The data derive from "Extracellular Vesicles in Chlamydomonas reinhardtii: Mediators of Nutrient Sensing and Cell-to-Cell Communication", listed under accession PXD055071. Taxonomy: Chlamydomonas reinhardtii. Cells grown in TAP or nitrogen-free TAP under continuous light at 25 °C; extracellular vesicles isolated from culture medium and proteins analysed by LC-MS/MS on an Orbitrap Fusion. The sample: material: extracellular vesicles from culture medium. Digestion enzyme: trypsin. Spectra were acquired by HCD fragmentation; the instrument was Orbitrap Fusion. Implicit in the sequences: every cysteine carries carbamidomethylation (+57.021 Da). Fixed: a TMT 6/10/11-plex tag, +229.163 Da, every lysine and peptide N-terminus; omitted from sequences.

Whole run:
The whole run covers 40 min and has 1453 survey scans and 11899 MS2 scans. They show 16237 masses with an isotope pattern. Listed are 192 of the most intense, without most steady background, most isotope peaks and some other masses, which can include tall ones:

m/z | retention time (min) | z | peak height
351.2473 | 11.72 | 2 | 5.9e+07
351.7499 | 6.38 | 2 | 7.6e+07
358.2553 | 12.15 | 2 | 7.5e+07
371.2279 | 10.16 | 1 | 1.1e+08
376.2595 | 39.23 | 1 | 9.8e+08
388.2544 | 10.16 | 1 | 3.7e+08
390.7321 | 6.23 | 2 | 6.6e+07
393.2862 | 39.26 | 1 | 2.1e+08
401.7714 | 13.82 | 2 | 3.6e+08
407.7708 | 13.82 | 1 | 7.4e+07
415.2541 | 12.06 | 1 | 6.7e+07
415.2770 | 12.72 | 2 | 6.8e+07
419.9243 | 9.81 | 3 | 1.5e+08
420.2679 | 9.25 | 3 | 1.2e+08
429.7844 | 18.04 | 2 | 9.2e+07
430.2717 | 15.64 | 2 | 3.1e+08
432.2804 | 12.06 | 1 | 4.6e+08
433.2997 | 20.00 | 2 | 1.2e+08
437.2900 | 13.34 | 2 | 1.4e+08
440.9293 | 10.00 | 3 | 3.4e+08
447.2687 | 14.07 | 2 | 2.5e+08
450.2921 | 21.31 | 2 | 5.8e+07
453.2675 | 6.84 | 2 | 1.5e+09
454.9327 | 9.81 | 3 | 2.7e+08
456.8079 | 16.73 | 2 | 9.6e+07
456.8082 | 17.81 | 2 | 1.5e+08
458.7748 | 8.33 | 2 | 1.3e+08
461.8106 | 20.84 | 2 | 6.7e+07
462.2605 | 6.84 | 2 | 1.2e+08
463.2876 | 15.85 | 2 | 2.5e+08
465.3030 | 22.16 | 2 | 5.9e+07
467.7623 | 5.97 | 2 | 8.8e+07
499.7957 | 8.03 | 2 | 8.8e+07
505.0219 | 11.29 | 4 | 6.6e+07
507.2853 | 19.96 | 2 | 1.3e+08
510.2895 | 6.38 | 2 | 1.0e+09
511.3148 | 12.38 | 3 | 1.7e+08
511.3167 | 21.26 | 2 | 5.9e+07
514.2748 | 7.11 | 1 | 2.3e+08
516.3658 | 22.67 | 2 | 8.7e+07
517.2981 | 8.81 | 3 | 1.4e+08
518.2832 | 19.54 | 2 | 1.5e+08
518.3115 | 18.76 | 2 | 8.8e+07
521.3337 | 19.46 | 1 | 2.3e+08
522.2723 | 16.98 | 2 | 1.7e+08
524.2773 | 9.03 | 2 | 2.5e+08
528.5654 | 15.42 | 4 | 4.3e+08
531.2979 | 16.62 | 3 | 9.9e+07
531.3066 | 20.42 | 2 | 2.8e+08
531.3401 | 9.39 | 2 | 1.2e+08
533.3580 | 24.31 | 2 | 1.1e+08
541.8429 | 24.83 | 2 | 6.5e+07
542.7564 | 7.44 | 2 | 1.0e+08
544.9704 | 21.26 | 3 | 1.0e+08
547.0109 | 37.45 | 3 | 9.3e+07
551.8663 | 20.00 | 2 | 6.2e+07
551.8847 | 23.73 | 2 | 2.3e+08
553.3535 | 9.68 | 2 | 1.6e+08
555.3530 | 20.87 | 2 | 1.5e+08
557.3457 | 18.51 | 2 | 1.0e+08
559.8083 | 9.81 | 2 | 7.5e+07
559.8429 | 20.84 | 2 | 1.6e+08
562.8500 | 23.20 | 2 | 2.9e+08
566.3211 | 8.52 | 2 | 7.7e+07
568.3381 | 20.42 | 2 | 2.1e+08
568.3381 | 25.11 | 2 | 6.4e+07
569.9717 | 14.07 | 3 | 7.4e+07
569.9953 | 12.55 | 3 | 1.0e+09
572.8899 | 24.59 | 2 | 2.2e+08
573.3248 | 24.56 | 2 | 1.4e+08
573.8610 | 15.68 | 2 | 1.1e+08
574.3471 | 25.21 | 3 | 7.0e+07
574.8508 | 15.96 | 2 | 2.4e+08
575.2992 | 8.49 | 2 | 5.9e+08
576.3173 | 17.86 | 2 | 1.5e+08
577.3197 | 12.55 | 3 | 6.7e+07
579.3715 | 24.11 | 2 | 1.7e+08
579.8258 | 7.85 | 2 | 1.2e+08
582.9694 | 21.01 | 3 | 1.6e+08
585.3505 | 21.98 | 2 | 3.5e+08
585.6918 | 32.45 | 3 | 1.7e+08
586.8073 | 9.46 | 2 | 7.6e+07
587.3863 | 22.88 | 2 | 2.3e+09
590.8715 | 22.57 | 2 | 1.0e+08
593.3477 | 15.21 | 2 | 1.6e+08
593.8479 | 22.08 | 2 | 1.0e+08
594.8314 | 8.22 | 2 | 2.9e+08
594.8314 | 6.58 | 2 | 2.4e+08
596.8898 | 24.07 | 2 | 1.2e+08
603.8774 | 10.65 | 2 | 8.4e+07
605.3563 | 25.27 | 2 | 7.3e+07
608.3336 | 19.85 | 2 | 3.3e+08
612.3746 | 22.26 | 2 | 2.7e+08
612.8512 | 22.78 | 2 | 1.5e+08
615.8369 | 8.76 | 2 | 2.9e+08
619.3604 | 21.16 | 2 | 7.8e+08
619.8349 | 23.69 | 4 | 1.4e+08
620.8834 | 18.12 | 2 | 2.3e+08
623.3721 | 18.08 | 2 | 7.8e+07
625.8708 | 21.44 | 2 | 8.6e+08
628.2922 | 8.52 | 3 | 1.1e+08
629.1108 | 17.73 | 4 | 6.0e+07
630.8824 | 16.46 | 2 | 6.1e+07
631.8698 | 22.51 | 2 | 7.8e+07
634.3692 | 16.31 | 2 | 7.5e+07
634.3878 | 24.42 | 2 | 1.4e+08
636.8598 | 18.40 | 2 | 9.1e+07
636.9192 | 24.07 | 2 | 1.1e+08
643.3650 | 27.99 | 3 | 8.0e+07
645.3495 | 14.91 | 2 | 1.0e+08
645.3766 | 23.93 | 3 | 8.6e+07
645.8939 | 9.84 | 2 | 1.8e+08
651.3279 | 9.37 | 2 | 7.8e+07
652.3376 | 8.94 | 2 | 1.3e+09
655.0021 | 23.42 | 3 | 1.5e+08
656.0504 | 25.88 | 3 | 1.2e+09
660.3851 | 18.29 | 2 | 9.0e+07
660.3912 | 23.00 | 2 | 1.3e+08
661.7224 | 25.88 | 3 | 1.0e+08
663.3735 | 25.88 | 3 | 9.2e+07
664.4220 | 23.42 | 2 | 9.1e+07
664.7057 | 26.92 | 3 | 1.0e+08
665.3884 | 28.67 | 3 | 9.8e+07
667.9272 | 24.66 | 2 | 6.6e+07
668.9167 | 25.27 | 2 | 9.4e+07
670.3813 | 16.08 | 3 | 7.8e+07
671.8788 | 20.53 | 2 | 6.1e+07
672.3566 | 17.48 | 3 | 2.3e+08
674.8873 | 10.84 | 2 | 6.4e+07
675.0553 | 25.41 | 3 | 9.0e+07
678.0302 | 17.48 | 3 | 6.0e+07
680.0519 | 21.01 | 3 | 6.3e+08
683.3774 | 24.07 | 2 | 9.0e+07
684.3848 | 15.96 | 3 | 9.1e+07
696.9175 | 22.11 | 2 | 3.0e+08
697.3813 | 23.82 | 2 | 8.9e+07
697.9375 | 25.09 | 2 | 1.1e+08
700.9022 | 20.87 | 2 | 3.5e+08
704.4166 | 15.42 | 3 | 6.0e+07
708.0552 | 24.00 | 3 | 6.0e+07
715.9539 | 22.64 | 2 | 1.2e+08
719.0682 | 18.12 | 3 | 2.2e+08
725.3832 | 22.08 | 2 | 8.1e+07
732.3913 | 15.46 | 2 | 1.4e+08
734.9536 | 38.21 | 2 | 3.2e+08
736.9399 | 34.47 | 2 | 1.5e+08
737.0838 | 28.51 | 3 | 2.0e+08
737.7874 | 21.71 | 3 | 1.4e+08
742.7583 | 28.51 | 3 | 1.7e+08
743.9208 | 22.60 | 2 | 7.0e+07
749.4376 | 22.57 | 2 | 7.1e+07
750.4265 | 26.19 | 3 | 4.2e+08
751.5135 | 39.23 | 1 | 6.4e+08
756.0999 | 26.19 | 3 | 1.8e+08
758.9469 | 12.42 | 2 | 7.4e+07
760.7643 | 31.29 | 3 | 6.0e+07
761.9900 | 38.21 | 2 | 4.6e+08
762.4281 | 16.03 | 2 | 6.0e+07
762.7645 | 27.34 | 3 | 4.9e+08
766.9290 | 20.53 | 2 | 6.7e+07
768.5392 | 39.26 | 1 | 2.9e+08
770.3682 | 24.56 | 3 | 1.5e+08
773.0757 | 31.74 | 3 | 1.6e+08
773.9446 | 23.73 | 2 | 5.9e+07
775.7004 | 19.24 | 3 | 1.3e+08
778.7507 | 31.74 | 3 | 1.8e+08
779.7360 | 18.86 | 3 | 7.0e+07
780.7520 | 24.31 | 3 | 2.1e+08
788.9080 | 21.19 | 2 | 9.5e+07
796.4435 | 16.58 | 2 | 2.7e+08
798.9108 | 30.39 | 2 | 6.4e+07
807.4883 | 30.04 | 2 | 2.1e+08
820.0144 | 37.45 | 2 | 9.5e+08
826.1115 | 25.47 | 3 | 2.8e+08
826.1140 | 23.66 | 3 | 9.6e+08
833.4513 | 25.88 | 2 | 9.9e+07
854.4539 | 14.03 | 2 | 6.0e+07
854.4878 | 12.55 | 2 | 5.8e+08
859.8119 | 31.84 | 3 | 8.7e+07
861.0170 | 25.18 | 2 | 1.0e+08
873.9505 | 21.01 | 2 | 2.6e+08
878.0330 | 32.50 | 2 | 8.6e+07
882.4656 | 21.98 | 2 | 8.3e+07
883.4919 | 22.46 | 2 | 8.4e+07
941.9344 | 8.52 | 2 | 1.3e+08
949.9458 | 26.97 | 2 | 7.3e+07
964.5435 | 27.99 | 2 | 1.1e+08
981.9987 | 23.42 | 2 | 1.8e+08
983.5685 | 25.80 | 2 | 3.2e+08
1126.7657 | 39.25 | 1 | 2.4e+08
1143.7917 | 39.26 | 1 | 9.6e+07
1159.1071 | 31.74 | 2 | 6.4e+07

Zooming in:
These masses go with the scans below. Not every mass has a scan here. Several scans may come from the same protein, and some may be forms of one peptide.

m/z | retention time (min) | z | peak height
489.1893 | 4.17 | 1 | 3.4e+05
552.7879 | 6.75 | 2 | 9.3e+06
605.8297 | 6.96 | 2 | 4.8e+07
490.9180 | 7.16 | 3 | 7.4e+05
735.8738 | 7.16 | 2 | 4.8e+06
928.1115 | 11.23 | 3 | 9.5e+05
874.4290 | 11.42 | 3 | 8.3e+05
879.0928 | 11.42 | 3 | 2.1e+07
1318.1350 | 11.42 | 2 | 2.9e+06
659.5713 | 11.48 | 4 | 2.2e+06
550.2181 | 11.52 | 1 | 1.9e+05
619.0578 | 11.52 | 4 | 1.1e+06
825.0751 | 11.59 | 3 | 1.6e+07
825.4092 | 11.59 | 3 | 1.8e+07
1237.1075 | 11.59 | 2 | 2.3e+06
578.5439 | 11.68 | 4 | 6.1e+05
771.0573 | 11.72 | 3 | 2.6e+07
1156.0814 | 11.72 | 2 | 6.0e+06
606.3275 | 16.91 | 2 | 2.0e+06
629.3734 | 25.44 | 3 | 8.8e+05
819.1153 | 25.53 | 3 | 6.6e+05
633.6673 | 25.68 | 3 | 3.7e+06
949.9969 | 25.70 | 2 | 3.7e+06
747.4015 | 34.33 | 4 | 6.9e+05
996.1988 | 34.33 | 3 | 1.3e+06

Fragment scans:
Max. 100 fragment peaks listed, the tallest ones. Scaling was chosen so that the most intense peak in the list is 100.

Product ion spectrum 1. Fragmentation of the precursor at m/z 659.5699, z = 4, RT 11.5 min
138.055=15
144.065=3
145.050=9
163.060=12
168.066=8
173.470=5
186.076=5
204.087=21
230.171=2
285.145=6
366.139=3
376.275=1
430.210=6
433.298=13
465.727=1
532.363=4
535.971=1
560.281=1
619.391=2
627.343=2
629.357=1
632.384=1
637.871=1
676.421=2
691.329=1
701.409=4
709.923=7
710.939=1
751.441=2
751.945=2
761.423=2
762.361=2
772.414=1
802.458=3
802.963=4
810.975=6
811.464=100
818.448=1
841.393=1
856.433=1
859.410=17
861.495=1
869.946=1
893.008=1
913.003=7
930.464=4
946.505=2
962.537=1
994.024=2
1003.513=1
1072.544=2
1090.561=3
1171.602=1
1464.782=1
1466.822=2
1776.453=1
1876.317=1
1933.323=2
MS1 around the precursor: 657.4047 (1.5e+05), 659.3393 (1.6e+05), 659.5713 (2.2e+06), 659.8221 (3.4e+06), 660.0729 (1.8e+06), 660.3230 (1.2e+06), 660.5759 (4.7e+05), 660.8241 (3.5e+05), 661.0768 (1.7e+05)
Peaks accounted for:
ion	m/z
oxonium HexNAc fragment	138.055
oxonium HexNAc fragment	144.065
oxonium HexNAc-2H2O	168.066
oxonium HexNAc-H2O	186.076
oxonium HexNAc	204.087
tag ion	230.171
oxonium HexHexNAc	366.139
y1	376.275
y2	433.298
y3	532.363
y4	619.391
y5	676.421
Y0^2	709.923
Y1^2	811.464
y7	861.495
Y2^2	913.003
y8	962.537
Y3^2	994.024
Best match: N(+1216.42)LTGQGSVGK - fairly confident, 90%
From: Flagellar associated protein (CHLRE_12g544450v5, A0A2K3D6N5)

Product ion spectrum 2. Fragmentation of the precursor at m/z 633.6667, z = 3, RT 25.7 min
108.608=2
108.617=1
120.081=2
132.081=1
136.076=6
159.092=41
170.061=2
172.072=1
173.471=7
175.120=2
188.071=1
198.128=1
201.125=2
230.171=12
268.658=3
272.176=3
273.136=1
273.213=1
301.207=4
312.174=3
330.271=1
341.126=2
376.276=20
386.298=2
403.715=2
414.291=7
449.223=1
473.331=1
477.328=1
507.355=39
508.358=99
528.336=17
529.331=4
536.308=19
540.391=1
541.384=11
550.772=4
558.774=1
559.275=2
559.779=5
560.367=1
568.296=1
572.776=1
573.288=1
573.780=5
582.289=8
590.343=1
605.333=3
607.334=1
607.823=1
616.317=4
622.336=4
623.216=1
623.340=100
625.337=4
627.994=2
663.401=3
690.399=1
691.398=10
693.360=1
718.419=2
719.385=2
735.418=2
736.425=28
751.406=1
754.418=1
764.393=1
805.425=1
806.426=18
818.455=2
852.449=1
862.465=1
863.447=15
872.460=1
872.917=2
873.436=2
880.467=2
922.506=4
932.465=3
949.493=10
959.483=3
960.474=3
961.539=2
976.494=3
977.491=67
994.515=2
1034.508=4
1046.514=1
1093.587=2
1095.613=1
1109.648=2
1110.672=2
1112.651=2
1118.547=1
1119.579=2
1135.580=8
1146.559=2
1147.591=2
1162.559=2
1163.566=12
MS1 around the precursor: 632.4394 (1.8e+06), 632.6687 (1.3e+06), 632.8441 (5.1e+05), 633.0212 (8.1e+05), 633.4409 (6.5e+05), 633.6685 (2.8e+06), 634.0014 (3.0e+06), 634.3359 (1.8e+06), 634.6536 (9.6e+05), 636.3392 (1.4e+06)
Peaks accounted for:
ion	m/z
Y immonium	136.076
W immonium	159.092
int. GN	172.072
int. IS	201.125
tag ion	230.171
y2^2	268.658
a1	273.213
b1	301.207
y3^2	312.174
y1	376.276
a2	386.298
b2	414.291
b3	528.336
y2	536.308
y3-18	605.333
y3	623.340
prec-17^3	627.994
a4	663.401
b4	691.398
y4-18	718.419
y4	736.425
b5	806.426
b6	863.447
y5	922.506
a7	949.493
b7-18	959.483
b7-17	960.474
b7	977.491
a8	1135.580
b8	1163.566
Best match: ALNYDGNWISCK - confident, 99%
From: Flagellar associated protein (CHLRE_12g544450v5, A0A2K3D6N5)

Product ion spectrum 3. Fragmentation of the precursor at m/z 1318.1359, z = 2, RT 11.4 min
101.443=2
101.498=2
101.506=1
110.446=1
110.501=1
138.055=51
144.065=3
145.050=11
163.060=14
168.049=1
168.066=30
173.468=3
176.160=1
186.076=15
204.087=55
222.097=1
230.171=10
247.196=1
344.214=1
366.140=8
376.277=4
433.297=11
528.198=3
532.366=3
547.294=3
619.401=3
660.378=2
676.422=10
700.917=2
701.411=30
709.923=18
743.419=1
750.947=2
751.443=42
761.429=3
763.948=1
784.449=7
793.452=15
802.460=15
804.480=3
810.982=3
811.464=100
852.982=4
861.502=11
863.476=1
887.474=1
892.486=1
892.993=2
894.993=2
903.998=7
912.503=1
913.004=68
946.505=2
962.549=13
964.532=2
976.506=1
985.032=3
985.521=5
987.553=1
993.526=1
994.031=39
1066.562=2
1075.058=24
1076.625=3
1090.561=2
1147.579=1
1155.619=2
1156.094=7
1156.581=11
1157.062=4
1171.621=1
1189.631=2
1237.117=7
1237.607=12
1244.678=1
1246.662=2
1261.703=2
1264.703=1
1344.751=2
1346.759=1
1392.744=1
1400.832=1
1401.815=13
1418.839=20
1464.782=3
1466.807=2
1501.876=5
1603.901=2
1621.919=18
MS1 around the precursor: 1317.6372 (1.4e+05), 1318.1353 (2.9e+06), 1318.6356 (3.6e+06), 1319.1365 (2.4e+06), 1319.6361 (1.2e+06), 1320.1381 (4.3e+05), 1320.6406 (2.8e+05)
Peaks accounted for:
ion	m/z
oxonium HexNAc fragment	138.055
oxonium HexNAc fragment	144.065
oxonium HexNAc-2H2O	168.066
oxonium HexNAc-H2O	186.076
oxonium HexNAc	204.087
tag ion	230.171
b1	344.214
oxonium HexHexNAc	366.140
y1	376.277
y2	433.297
oxonium Hex2HexNAc	528.198
y3	532.366
y4	619.401
y5	676.422
Y0^2	709.923
b5	743.419
y6	804.480
Y1^2	811.464
y7	861.502
b7	887.474
Y2^2	913.004
y8	962.549
Y3^2	994.031
Y4^2	1075.058
Y0	1418.839
Y1	1621.919
Best match: N(+1216.42)LTGQGSVGK - fairly confident, 90%
From: Flagellar associated protein (CHLRE_12g544450v5, A0A2K3D6N5)

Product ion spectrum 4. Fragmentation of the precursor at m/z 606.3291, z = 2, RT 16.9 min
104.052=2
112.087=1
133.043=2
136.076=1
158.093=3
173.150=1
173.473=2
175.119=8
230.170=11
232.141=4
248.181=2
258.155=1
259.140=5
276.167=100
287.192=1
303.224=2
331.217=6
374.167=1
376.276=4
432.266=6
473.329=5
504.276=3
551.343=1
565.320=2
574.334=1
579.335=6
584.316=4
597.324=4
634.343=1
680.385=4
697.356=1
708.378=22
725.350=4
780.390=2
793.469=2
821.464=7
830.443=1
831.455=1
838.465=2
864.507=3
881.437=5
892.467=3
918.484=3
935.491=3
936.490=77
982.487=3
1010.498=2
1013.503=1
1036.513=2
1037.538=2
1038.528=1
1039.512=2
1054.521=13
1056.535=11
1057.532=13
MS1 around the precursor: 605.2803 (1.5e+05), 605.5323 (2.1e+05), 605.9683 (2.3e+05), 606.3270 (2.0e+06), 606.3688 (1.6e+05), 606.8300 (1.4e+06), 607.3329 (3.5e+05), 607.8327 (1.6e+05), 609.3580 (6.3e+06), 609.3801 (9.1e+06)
Peaks accounted for:
ion	m/z
R-17 immonium	112.087
y1-17	158.093
y1	175.119
tag ion	230.170
y2-18	258.155
y2-17	259.140
y2	276.167
a1	303.224
b1	331.217
y3-17	374.167
b2	432.266
y4	504.276
a3	551.343
b3	579.335
prec-18^2	597.324
a4	680.385
b4	708.378
y6	780.390
a5	793.469
b5	821.464
y7	881.437
b6-18	918.484
b6	936.490
b7	1037.538
Best match: TTFEIDTR - confident, 99%
From: Mitogen-activated protein kinase (CrMPK1, C0SPI7)

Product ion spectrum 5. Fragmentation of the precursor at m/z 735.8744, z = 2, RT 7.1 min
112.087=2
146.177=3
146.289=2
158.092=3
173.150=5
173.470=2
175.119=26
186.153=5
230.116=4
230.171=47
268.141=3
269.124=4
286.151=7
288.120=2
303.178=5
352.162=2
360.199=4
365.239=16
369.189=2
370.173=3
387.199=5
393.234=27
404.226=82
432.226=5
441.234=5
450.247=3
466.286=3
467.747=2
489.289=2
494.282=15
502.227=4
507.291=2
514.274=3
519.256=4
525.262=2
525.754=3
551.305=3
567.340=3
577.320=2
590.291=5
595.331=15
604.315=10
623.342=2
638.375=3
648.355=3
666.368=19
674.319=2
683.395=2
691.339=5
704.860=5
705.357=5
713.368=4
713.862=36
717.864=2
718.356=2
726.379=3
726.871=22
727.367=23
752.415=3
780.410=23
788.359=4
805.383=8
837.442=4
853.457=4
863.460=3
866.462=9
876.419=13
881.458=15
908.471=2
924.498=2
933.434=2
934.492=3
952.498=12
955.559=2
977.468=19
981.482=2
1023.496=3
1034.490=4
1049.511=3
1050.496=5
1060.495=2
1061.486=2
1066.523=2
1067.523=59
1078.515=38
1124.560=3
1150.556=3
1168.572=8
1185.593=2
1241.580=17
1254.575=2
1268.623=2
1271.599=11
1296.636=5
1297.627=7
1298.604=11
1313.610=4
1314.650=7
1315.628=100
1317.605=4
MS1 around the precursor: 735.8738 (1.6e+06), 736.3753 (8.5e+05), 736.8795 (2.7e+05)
Peaks accounted for:
ion	m/z
R-17 immonium	112.087
y1-17	158.092
y1	175.119
int. TQ	230.116
tag ion	230.171
y2-17	286.151
int. TAD	288.120
y2	303.178
a1	365.239
y3-17	387.199
b1	393.234
y3	404.226
a2	466.286
b2	494.282
y4-17	502.227
y4	519.256
a3	567.340
b3-18	577.320
y5	590.291
b3	595.331
a4	638.375
b4-18	648.355
b4	666.368
y6	691.339
prec-18^2	726.871
prec-17^2	727.367
a5	752.415
b5	780.410
y7-17	788.359
y7	805.383
y8	876.419
b6	881.458
a7	924.498
b7-18	934.492
b7	952.498
y9	977.468
b8-18	1049.511
b8-17	1050.496
y10-18	1060.495
y10-17	1061.486
b8	1067.523
y10	1078.515
b9-18	1150.556
b9	1168.572
b10	1296.636
Best match: YTTANTADTQR - confident, 99%
From: Endoglucanase (CHLRE_06g270500v5, A0A2K3DNC9)

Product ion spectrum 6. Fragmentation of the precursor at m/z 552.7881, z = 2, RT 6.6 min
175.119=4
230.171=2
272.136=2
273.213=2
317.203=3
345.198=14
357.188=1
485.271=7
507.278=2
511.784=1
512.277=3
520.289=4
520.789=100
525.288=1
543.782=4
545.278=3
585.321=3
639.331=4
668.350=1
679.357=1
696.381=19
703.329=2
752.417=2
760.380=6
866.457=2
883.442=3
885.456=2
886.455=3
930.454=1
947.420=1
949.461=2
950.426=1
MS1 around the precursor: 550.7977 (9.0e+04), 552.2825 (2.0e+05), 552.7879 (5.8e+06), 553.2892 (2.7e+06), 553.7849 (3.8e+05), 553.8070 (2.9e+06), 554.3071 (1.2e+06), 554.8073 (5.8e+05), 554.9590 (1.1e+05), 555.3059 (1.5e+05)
Peaks accounted for:
ion	m/z
y1	175.119
tag ion	230.171
y2-17	272.136
a1	317.203
b1	345.198
prec-64^2	520.789
b3-64	525.288
prec-18^2	543.782
b4-64	639.331
y6-64	696.381
b4	703.329
b5-64	752.417
y6	760.380
b6-64	866.457
b6	930.454
Best match: DPM(+15.99)NINR - confident, 98%
From: Flagellar associated protein (CHLRE_12g544450v5, A0A2K3D6N5)

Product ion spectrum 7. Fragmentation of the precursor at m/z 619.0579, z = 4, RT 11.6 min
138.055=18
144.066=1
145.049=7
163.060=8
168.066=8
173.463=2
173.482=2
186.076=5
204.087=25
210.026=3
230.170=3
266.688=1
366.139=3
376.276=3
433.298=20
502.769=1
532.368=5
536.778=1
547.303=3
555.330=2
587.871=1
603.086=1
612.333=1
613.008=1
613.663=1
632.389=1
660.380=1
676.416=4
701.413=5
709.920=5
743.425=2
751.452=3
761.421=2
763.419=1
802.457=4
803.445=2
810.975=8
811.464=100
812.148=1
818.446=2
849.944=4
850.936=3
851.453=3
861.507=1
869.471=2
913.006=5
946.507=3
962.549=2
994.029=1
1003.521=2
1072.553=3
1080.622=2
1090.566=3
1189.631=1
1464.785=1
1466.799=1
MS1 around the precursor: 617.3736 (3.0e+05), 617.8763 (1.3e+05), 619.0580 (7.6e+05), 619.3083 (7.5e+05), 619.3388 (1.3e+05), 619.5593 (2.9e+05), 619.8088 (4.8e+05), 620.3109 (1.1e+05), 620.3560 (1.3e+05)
Peaks accounted for:
ion	m/z
oxonium HexNAc fragment	138.055
oxonium HexNAc fragment	144.066
oxonium HexNAc-2H2O	168.066
oxonium HexNAc-H2O	186.076
oxonium HexNAc	204.087
tag ion	230.170
y3^2	266.688
oxonium HexHexNAc	366.139
y1	376.276
y2	433.298
y3	532.368
y5	676.416
Y0^2	709.920
b5	743.425
Y1^2	811.464
y7	861.507
b7-18	869.471
Y2^2	913.006
y8	962.549
Y3^2	994.029
Best match: N(+1054.37)LTGQGSVGK - fairly confident, 90%
From: Flagellar associated protein (CHLRE_12g544450v5, A0A2K3D6N5)

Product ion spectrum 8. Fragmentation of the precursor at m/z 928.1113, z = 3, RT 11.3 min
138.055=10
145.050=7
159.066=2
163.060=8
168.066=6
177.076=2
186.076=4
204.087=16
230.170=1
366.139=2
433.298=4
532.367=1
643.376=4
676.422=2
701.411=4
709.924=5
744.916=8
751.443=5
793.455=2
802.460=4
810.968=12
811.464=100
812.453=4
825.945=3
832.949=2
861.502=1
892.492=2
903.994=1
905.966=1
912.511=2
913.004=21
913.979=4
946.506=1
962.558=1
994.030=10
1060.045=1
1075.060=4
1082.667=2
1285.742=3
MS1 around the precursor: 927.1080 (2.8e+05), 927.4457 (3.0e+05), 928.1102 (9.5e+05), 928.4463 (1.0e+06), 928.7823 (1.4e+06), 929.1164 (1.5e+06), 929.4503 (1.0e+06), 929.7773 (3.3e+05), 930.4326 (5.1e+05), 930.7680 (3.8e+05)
Peaks accounted for:
ion	m/z
oxonium HexNAc fragment	138.055
oxonium HexNAc-2H2O	168.066
oxonium HexNAc-H2O	186.076
oxonium HexNAc	204.087
tag ion	230.170
oxonium HexHexNAc	366.139
y2	433.298
y3	532.367
y5	676.422
Y0^2	709.924
Y1^2	811.464
y7	861.502
Y2^2	913.004
y8	962.558
Y3^2	994.030
Y4^2	1075.060
Best match: NLTGQGSVGK, glycosylated (about 1362 Da of glycan, composition uncertain), taking the precursor as the M+1 isotope peak - fairly confident, 90%
From: Flagellar associated protein (CHLRE_12g544450v5, A0A2K3D6N5)

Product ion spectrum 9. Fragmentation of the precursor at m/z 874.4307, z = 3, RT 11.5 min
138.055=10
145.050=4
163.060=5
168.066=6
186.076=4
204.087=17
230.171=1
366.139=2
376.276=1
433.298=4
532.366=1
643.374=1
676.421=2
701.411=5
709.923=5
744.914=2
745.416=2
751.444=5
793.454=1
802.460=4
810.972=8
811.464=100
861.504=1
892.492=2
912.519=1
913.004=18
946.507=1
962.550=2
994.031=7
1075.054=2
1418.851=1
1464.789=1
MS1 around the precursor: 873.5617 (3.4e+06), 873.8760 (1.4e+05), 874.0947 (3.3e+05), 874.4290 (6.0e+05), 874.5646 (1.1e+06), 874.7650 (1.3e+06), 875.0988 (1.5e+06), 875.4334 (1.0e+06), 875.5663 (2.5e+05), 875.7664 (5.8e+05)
Peaks accounted for:
ion	m/z
oxonium HexNAc fragment	138.055
oxonium HexNAc-2H2O	168.066
oxonium HexNAc-H2O	186.076
oxonium HexNAc	204.087
tag ion	230.171
oxonium HexHexNAc	366.139
y1	376.276
y2	433.298
y3	532.366
y5	676.421
Y0^2	709.923
Y1^2	811.464
y7	861.504
Y2^2	913.004
y8	962.550
Y3^2	994.031
Y4^2	1075.054
Y0	1418.851
Best match: NLTGQGSVGK with an N-glycan of about 1200 Da, composition not settled, taking the precursor as the M+2 isotope peak - fairly confident, 90%
From: Flagellar associated protein (CHLRE_12g544450v5, A0A2K3D6N5)

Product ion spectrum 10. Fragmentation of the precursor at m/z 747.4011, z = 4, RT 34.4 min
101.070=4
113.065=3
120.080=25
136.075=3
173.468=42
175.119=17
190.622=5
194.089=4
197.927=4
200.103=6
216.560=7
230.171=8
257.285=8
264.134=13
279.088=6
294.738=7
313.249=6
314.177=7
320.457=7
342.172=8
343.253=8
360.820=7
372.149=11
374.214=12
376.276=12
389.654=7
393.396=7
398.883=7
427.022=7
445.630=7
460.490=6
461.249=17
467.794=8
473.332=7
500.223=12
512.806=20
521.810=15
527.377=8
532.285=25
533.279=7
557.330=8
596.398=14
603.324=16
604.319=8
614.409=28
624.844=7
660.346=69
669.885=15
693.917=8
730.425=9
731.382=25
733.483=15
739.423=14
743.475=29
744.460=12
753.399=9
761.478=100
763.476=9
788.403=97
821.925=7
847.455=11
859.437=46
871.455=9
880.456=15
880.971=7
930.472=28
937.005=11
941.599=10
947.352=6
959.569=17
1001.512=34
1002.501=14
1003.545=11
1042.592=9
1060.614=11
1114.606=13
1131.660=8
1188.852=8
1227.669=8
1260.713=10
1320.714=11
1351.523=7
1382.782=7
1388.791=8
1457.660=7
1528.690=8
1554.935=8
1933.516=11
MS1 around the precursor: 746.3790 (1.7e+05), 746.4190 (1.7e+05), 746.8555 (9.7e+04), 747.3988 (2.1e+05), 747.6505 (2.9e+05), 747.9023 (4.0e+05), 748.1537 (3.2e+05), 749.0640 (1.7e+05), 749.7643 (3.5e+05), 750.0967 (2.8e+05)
Peaks accounted for:
ion	m/z
Q immonium	101.070
F immonium	120.080
y1	175.119
int. AAG	200.103
tag ion	230.171
b1	343.253
y4	374.214
y5	461.249
b3	527.377
y6	532.285
b4-18	596.398
y7	603.324
b4	614.409
y8	660.346
y9	731.382
a5	733.483
b5-18	743.475
b5	761.478
y10	788.403
y11	859.437
y12	930.472
b7	959.569
y13	1001.512
b8	1060.614
y14	1114.606
b9	1131.660
y15	1227.669
b10	1260.713
Best match: LLASFPTTAEQDQQLLAAAGAGAASGAAR - confident, 99%
From: Rubisco LSMT substrate-binding domain-containing protein (CHLRE_09g388500v5, A0A2K3DDP1)

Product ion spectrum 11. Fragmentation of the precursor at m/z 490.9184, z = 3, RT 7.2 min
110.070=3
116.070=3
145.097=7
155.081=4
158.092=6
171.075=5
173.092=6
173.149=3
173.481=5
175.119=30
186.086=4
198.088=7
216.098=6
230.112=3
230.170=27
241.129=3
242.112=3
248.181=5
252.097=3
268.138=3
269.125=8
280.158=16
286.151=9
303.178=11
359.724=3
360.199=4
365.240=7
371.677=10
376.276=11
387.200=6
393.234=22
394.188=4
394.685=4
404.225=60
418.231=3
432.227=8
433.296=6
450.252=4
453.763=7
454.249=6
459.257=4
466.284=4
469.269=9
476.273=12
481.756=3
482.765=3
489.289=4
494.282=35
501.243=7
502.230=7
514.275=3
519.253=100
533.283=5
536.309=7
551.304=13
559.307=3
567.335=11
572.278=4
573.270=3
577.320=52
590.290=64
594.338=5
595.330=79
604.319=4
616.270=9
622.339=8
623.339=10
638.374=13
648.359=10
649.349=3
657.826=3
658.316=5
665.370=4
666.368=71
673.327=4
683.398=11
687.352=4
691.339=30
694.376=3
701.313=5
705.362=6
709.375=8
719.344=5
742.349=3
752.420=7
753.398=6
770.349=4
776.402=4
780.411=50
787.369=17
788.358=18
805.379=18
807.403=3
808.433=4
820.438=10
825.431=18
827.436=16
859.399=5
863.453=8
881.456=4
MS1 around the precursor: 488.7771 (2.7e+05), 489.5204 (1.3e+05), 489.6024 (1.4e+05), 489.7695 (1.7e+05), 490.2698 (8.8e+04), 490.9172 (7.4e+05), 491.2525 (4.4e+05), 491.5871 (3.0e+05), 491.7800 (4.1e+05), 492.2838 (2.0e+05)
Same neutral mass as scan 5, at another charge and at about the same time. Shared peaks include scan 5's b6, y1, y2, y3, y4, y5, y6 and y7.
Peaks accounted for:
ion	m/z
int. TA-28	145.097
int. TA-18	155.081
y1-17	158.092
int. TA	173.092
y1	175.119
int. AN	186.086
int. NT-18	198.088
int. NT	216.098
int. TQ	230.112
tag ion	230.170
y2-17	286.151
y2	303.178
a1	365.240
y3-17	387.200
b1	393.234
y7-18^2	394.188
y7-17^2	394.685
y3	404.225
a2	466.284
b2-18	476.273
b2	494.282
y4-18	501.243
y4-17	502.230
y4	519.253
a3	567.335
y5-18	572.278
b3-18	577.320
y5	590.290
b3	595.330
a4	638.374
b4-18	648.359
b4	666.368
y6-18	673.327
y6	691.339
a5	752.420
b5	780.411
y7-18	787.369
y7-17	788.358
y7	805.379
y8-17	859.399
b6-18	863.453
b6	881.456
Best match: YTTANTADTQR - confident, 99%
From: Endoglucanase (CHLRE_06g270500v5, A0A2K3DNC9)

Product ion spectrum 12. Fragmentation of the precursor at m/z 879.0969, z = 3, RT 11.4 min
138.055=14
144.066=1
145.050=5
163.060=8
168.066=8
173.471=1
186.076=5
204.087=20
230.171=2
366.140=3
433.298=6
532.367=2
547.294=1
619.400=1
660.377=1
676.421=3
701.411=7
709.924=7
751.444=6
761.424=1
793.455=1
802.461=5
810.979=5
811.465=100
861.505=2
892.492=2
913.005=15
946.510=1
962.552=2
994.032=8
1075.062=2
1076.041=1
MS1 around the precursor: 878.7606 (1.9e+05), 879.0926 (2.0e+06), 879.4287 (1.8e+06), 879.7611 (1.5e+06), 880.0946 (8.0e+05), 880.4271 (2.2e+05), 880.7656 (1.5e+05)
Peaks accounted for:
ion	m/z
oxonium HexNAc fragment	138.055
oxonium HexNAc fragment	144.066
oxonium HexNAc-2H2O	168.066
oxonium HexNAc-H2O	186.076
oxonium HexNAc	204.087
tag ion	230.171
oxonium HexHexNAc	366.140
y2	433.298
y3	532.367
y4	619.400
y5	676.421
Y0^2	709.924
Y1^2	811.465
y7	861.505
Y2^2	913.005
y8	962.552
Y3^2	994.032
Y4^2	1075.062
Best match: N(+1216.42)LTGQGSVGK - fairly confident, 90%
From: Flagellar associated protein (CHLRE_12g544450v5, A0A2K3D6N5)

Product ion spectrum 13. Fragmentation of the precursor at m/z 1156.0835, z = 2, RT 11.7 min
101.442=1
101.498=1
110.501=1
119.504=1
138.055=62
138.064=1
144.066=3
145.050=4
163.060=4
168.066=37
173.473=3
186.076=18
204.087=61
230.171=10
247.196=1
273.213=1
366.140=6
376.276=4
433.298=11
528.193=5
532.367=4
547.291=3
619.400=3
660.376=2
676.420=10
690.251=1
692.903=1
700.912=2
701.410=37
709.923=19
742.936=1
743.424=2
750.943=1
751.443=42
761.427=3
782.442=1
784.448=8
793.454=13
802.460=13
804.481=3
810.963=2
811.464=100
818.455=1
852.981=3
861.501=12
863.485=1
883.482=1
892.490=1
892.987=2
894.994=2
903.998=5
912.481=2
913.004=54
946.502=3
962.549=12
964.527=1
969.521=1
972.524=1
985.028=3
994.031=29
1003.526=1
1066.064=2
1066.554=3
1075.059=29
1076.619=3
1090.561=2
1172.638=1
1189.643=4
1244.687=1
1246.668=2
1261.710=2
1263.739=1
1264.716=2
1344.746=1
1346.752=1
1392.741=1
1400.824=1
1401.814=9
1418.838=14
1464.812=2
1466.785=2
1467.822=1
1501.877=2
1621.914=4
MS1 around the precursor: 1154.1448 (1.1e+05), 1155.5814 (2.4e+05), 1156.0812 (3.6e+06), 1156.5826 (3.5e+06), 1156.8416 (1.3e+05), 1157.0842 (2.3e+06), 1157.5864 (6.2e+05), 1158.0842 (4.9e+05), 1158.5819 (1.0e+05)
Peaks accounted for:
ion	m/z
oxonium HexNAc fragment	138.055
oxonium HexNAc fragment	144.066
oxonium HexNAc-2H2O	168.066
oxonium HexNAc-H2O	186.076
oxonium HexNAc	204.087
tag ion	230.171
oxonium HexHexNAc	366.140
y1	376.276
y2	433.298
oxonium Hex2HexNAc	528.193
y3	532.367
y4	619.400
y5	676.420
Y0^2	709.923
b5	743.424
b6-18	782.442
y6	804.481
Y1^2	811.464
y7	861.501
Y2^2	913.004
y8	962.549
b8-17	969.521
Y3^2	994.031
Y4^2	1075.059
Y0	1418.838
Y1	1621.914
Best match: N(+892.32)LTGQGSVGK - fairly confident, 90%
From: Flagellar associated protein (CHLRE_12g544450v5, A0A2K3D6N5)

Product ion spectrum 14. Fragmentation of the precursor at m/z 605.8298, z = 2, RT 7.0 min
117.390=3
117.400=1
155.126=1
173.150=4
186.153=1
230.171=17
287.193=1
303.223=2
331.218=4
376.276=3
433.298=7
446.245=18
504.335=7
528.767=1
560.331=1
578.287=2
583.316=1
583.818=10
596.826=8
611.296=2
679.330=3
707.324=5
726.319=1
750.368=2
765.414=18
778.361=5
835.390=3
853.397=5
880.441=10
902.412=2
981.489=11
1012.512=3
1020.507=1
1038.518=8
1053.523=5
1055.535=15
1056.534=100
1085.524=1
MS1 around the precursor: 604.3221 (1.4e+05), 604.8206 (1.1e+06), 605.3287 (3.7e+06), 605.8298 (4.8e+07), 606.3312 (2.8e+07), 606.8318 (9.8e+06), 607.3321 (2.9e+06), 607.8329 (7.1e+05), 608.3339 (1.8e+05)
Peaks accounted for:
ion	m/z
tag ion	230.171
a1	303.223
b1	331.218
y1	376.276
y2	433.298
b2	446.245
y3	504.335
a3	578.287
prec-18^2	596.826
a4	679.330
b4	707.324
a5	750.368
y5	765.414
b5	778.361
b6	835.390
y6	880.441
Best match: TDCTAGK - confident, 98%
From: Flagellar associated protein (CHLRE_12g544450v5, A0A2K3D6N5)

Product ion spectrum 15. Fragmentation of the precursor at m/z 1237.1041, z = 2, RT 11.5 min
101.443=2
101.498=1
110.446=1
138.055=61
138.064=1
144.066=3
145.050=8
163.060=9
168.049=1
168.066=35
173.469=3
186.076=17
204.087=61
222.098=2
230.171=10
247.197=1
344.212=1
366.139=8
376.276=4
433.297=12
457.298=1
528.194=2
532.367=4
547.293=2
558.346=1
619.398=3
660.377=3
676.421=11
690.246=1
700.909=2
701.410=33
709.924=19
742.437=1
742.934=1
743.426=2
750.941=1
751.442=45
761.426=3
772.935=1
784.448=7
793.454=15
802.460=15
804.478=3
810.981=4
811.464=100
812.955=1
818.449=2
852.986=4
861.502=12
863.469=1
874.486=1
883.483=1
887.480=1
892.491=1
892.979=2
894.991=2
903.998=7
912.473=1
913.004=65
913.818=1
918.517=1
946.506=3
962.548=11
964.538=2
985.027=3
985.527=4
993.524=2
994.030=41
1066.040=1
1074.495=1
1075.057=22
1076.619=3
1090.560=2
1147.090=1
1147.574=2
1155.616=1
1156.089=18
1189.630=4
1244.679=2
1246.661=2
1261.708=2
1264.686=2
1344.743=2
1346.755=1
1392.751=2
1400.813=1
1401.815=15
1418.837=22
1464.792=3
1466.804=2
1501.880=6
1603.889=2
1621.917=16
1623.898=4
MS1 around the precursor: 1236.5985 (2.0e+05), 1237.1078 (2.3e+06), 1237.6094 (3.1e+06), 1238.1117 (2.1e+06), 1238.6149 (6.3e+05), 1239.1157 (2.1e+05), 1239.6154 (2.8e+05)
Peaks accounted for:
ion	m/z
oxonium HexNAc fragment	138.055
oxonium HexNAc fragment	144.066
oxonium HexNAc-2H2O	168.066
oxonium HexNAc-H2O	186.076
oxonium HexNAc	204.087
tag ion	230.171
b1	344.212
oxonium HexHexNAc	366.139
y1	376.276
y2	433.297
b2	457.298
oxonium Hex2HexNAc	528.194
y3	532.367
b3	558.346
y4	619.398
y5	676.421
Y0^2	709.924
b5	743.426
y6	804.478
Y1^2	811.464
y7	861.502
b7	887.480
Y2^2	913.004
y8	962.548
Y3^2	994.030
Y4^2	1075.057
Y5^2	1156.089
Y0	1418.837
Y1	1621.917
Best match: N(+1054.37)LTGQGSVGK - fairly confident, 90%
From: Flagellar associated protein (CHLRE_12g544450v5, A0A2K3D6N5)

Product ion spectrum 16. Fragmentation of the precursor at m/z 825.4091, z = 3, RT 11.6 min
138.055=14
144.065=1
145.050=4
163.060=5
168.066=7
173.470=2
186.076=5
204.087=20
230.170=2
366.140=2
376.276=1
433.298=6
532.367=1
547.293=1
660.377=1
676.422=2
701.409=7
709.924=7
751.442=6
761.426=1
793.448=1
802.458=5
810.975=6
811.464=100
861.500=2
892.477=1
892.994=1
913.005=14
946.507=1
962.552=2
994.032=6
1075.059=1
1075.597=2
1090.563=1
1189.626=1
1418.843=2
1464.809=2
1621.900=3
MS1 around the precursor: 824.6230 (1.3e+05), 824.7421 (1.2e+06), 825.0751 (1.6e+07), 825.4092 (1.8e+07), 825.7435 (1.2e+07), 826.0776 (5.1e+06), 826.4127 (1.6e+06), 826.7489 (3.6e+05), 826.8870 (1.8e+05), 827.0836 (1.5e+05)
Peaks accounted for:
ion	m/z
oxonium HexNAc fragment	138.055
oxonium HexNAc fragment	144.065
oxonium HexNAc-2H2O	168.066
oxonium HexNAc-H2O	186.076
oxonium HexNAc	204.087
tag ion	230.170
oxonium HexHexNAc	366.140
y1	376.276
y2	433.298
y3	532.367
y5	676.422
Y0^2	709.924
Y1^2	811.464
y7	861.500
Y2^2	913.005
y8	962.552
Y3^2	994.032
Y4^2	1075.059
Y0	1418.843
Best match: N(+1054.37)LTGQGSVGK as its M+1 isotope - fairly confident, 90%
From: Flagellar associated protein (CHLRE_12g544450v5, A0A2K3D6N5)

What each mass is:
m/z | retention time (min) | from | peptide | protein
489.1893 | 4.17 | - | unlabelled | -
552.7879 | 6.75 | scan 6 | DPM(+15.99)NINR | Flagellar associated protein (A0A2K3D6N5)
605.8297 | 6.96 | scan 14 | TDCTAGK | Flagellar associated protein (A0A2K3D6N5)
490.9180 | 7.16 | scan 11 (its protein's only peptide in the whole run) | YTTANTADTQR | Endoglucanase (A0A2K3DNC9) (rests on one peptide)
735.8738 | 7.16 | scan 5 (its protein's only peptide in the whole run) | YTTANTADTQR | Endoglucanase (A0A2K3DNC9) (rests on one peptide)
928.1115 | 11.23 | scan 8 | NLTGQGSVGK carrying about 1362 Da of N-glycan of unsettled composition, taking the precursor as the M+1 isotope peak | Flagellar associated protein (A0A2K3D6N5)
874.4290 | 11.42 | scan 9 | NLTGQGSVGK with an N-glycan of about 1200 Da, composition not settled, taking the precursor as the M+2 isotope peak | Flagellar associated protein (A0A2K3D6N5)
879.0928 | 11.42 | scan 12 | N(+1216.42)LTGQGSVGK | Flagellar associated protein (A0A2K3D6N5)
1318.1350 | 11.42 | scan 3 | N(+1216.42)LTGQGSVGK | Flagellar associated protein (A0A2K3D6N5)
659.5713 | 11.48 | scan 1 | N(+1216.42)LTGQGSVGK | Flagellar associated protein (A0A2K3D6N5)
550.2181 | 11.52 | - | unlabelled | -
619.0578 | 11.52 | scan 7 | N(+1054.37)LTGQGSVGK | Flagellar associated protein (A0A2K3D6N5)
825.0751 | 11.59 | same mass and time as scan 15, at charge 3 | N(+1054.37)LTGQGSVGK | Flagellar associated protein (A0A2K3D6N5)
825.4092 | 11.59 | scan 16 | N(+1054.37)LTGQGSVGK as its M+1 isotope | Flagellar associated protein (A0A2K3D6N5)
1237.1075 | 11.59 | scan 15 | N(+1054.37)LTGQGSVGK | Flagellar associated protein (A0A2K3D6N5)
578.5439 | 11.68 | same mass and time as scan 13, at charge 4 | N(+892.32)LTGQGSVGK | Flagellar associated protein (A0A2K3D6N5)
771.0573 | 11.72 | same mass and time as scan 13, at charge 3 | N(+892.32)LTGQGSVGK | Flagellar associated protein (A0A2K3D6N5)
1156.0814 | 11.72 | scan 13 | N(+892.32)LTGQGSVGK | Flagellar associated protein (A0A2K3D6N5)
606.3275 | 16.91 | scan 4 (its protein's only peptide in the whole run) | TTFEIDTR | CrMPK1 (rests on one peptide)
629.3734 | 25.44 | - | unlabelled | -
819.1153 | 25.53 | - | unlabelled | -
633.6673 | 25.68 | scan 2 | ALNYDGNWISCK | Flagellar associated protein (A0A2K3D6N5)
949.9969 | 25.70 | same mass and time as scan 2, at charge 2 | ALNYDGNWISCK | Flagellar associated protein (A0A2K3D6N5)
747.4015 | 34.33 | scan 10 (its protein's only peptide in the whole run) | LLASFPTTAEQDQQLLAAAGAGAASGAAR | Rubisco LSMT substrate-binding domain-containing protein (A0A2K3DDP1) (rests on one peptide)
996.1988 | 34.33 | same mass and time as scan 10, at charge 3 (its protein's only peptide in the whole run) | LLASFPTTAEQDQQLLAAAGAGAASGAAR | Rubisco LSMT substrate-binding domain-containing protein (A0A2K3DDP1) (rests on one peptide)

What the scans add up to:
- Scans 1, 2, 3, 6, 7, 8, 9, 12, 13, 14, 15 and 16: 4 peptides of Flagellar associated protein (CHLRE_12g544450v5, A0A2K3D6N5). These scans cover residues 120-131, 575-584, 614-620 and 645-651 of its 784 residues.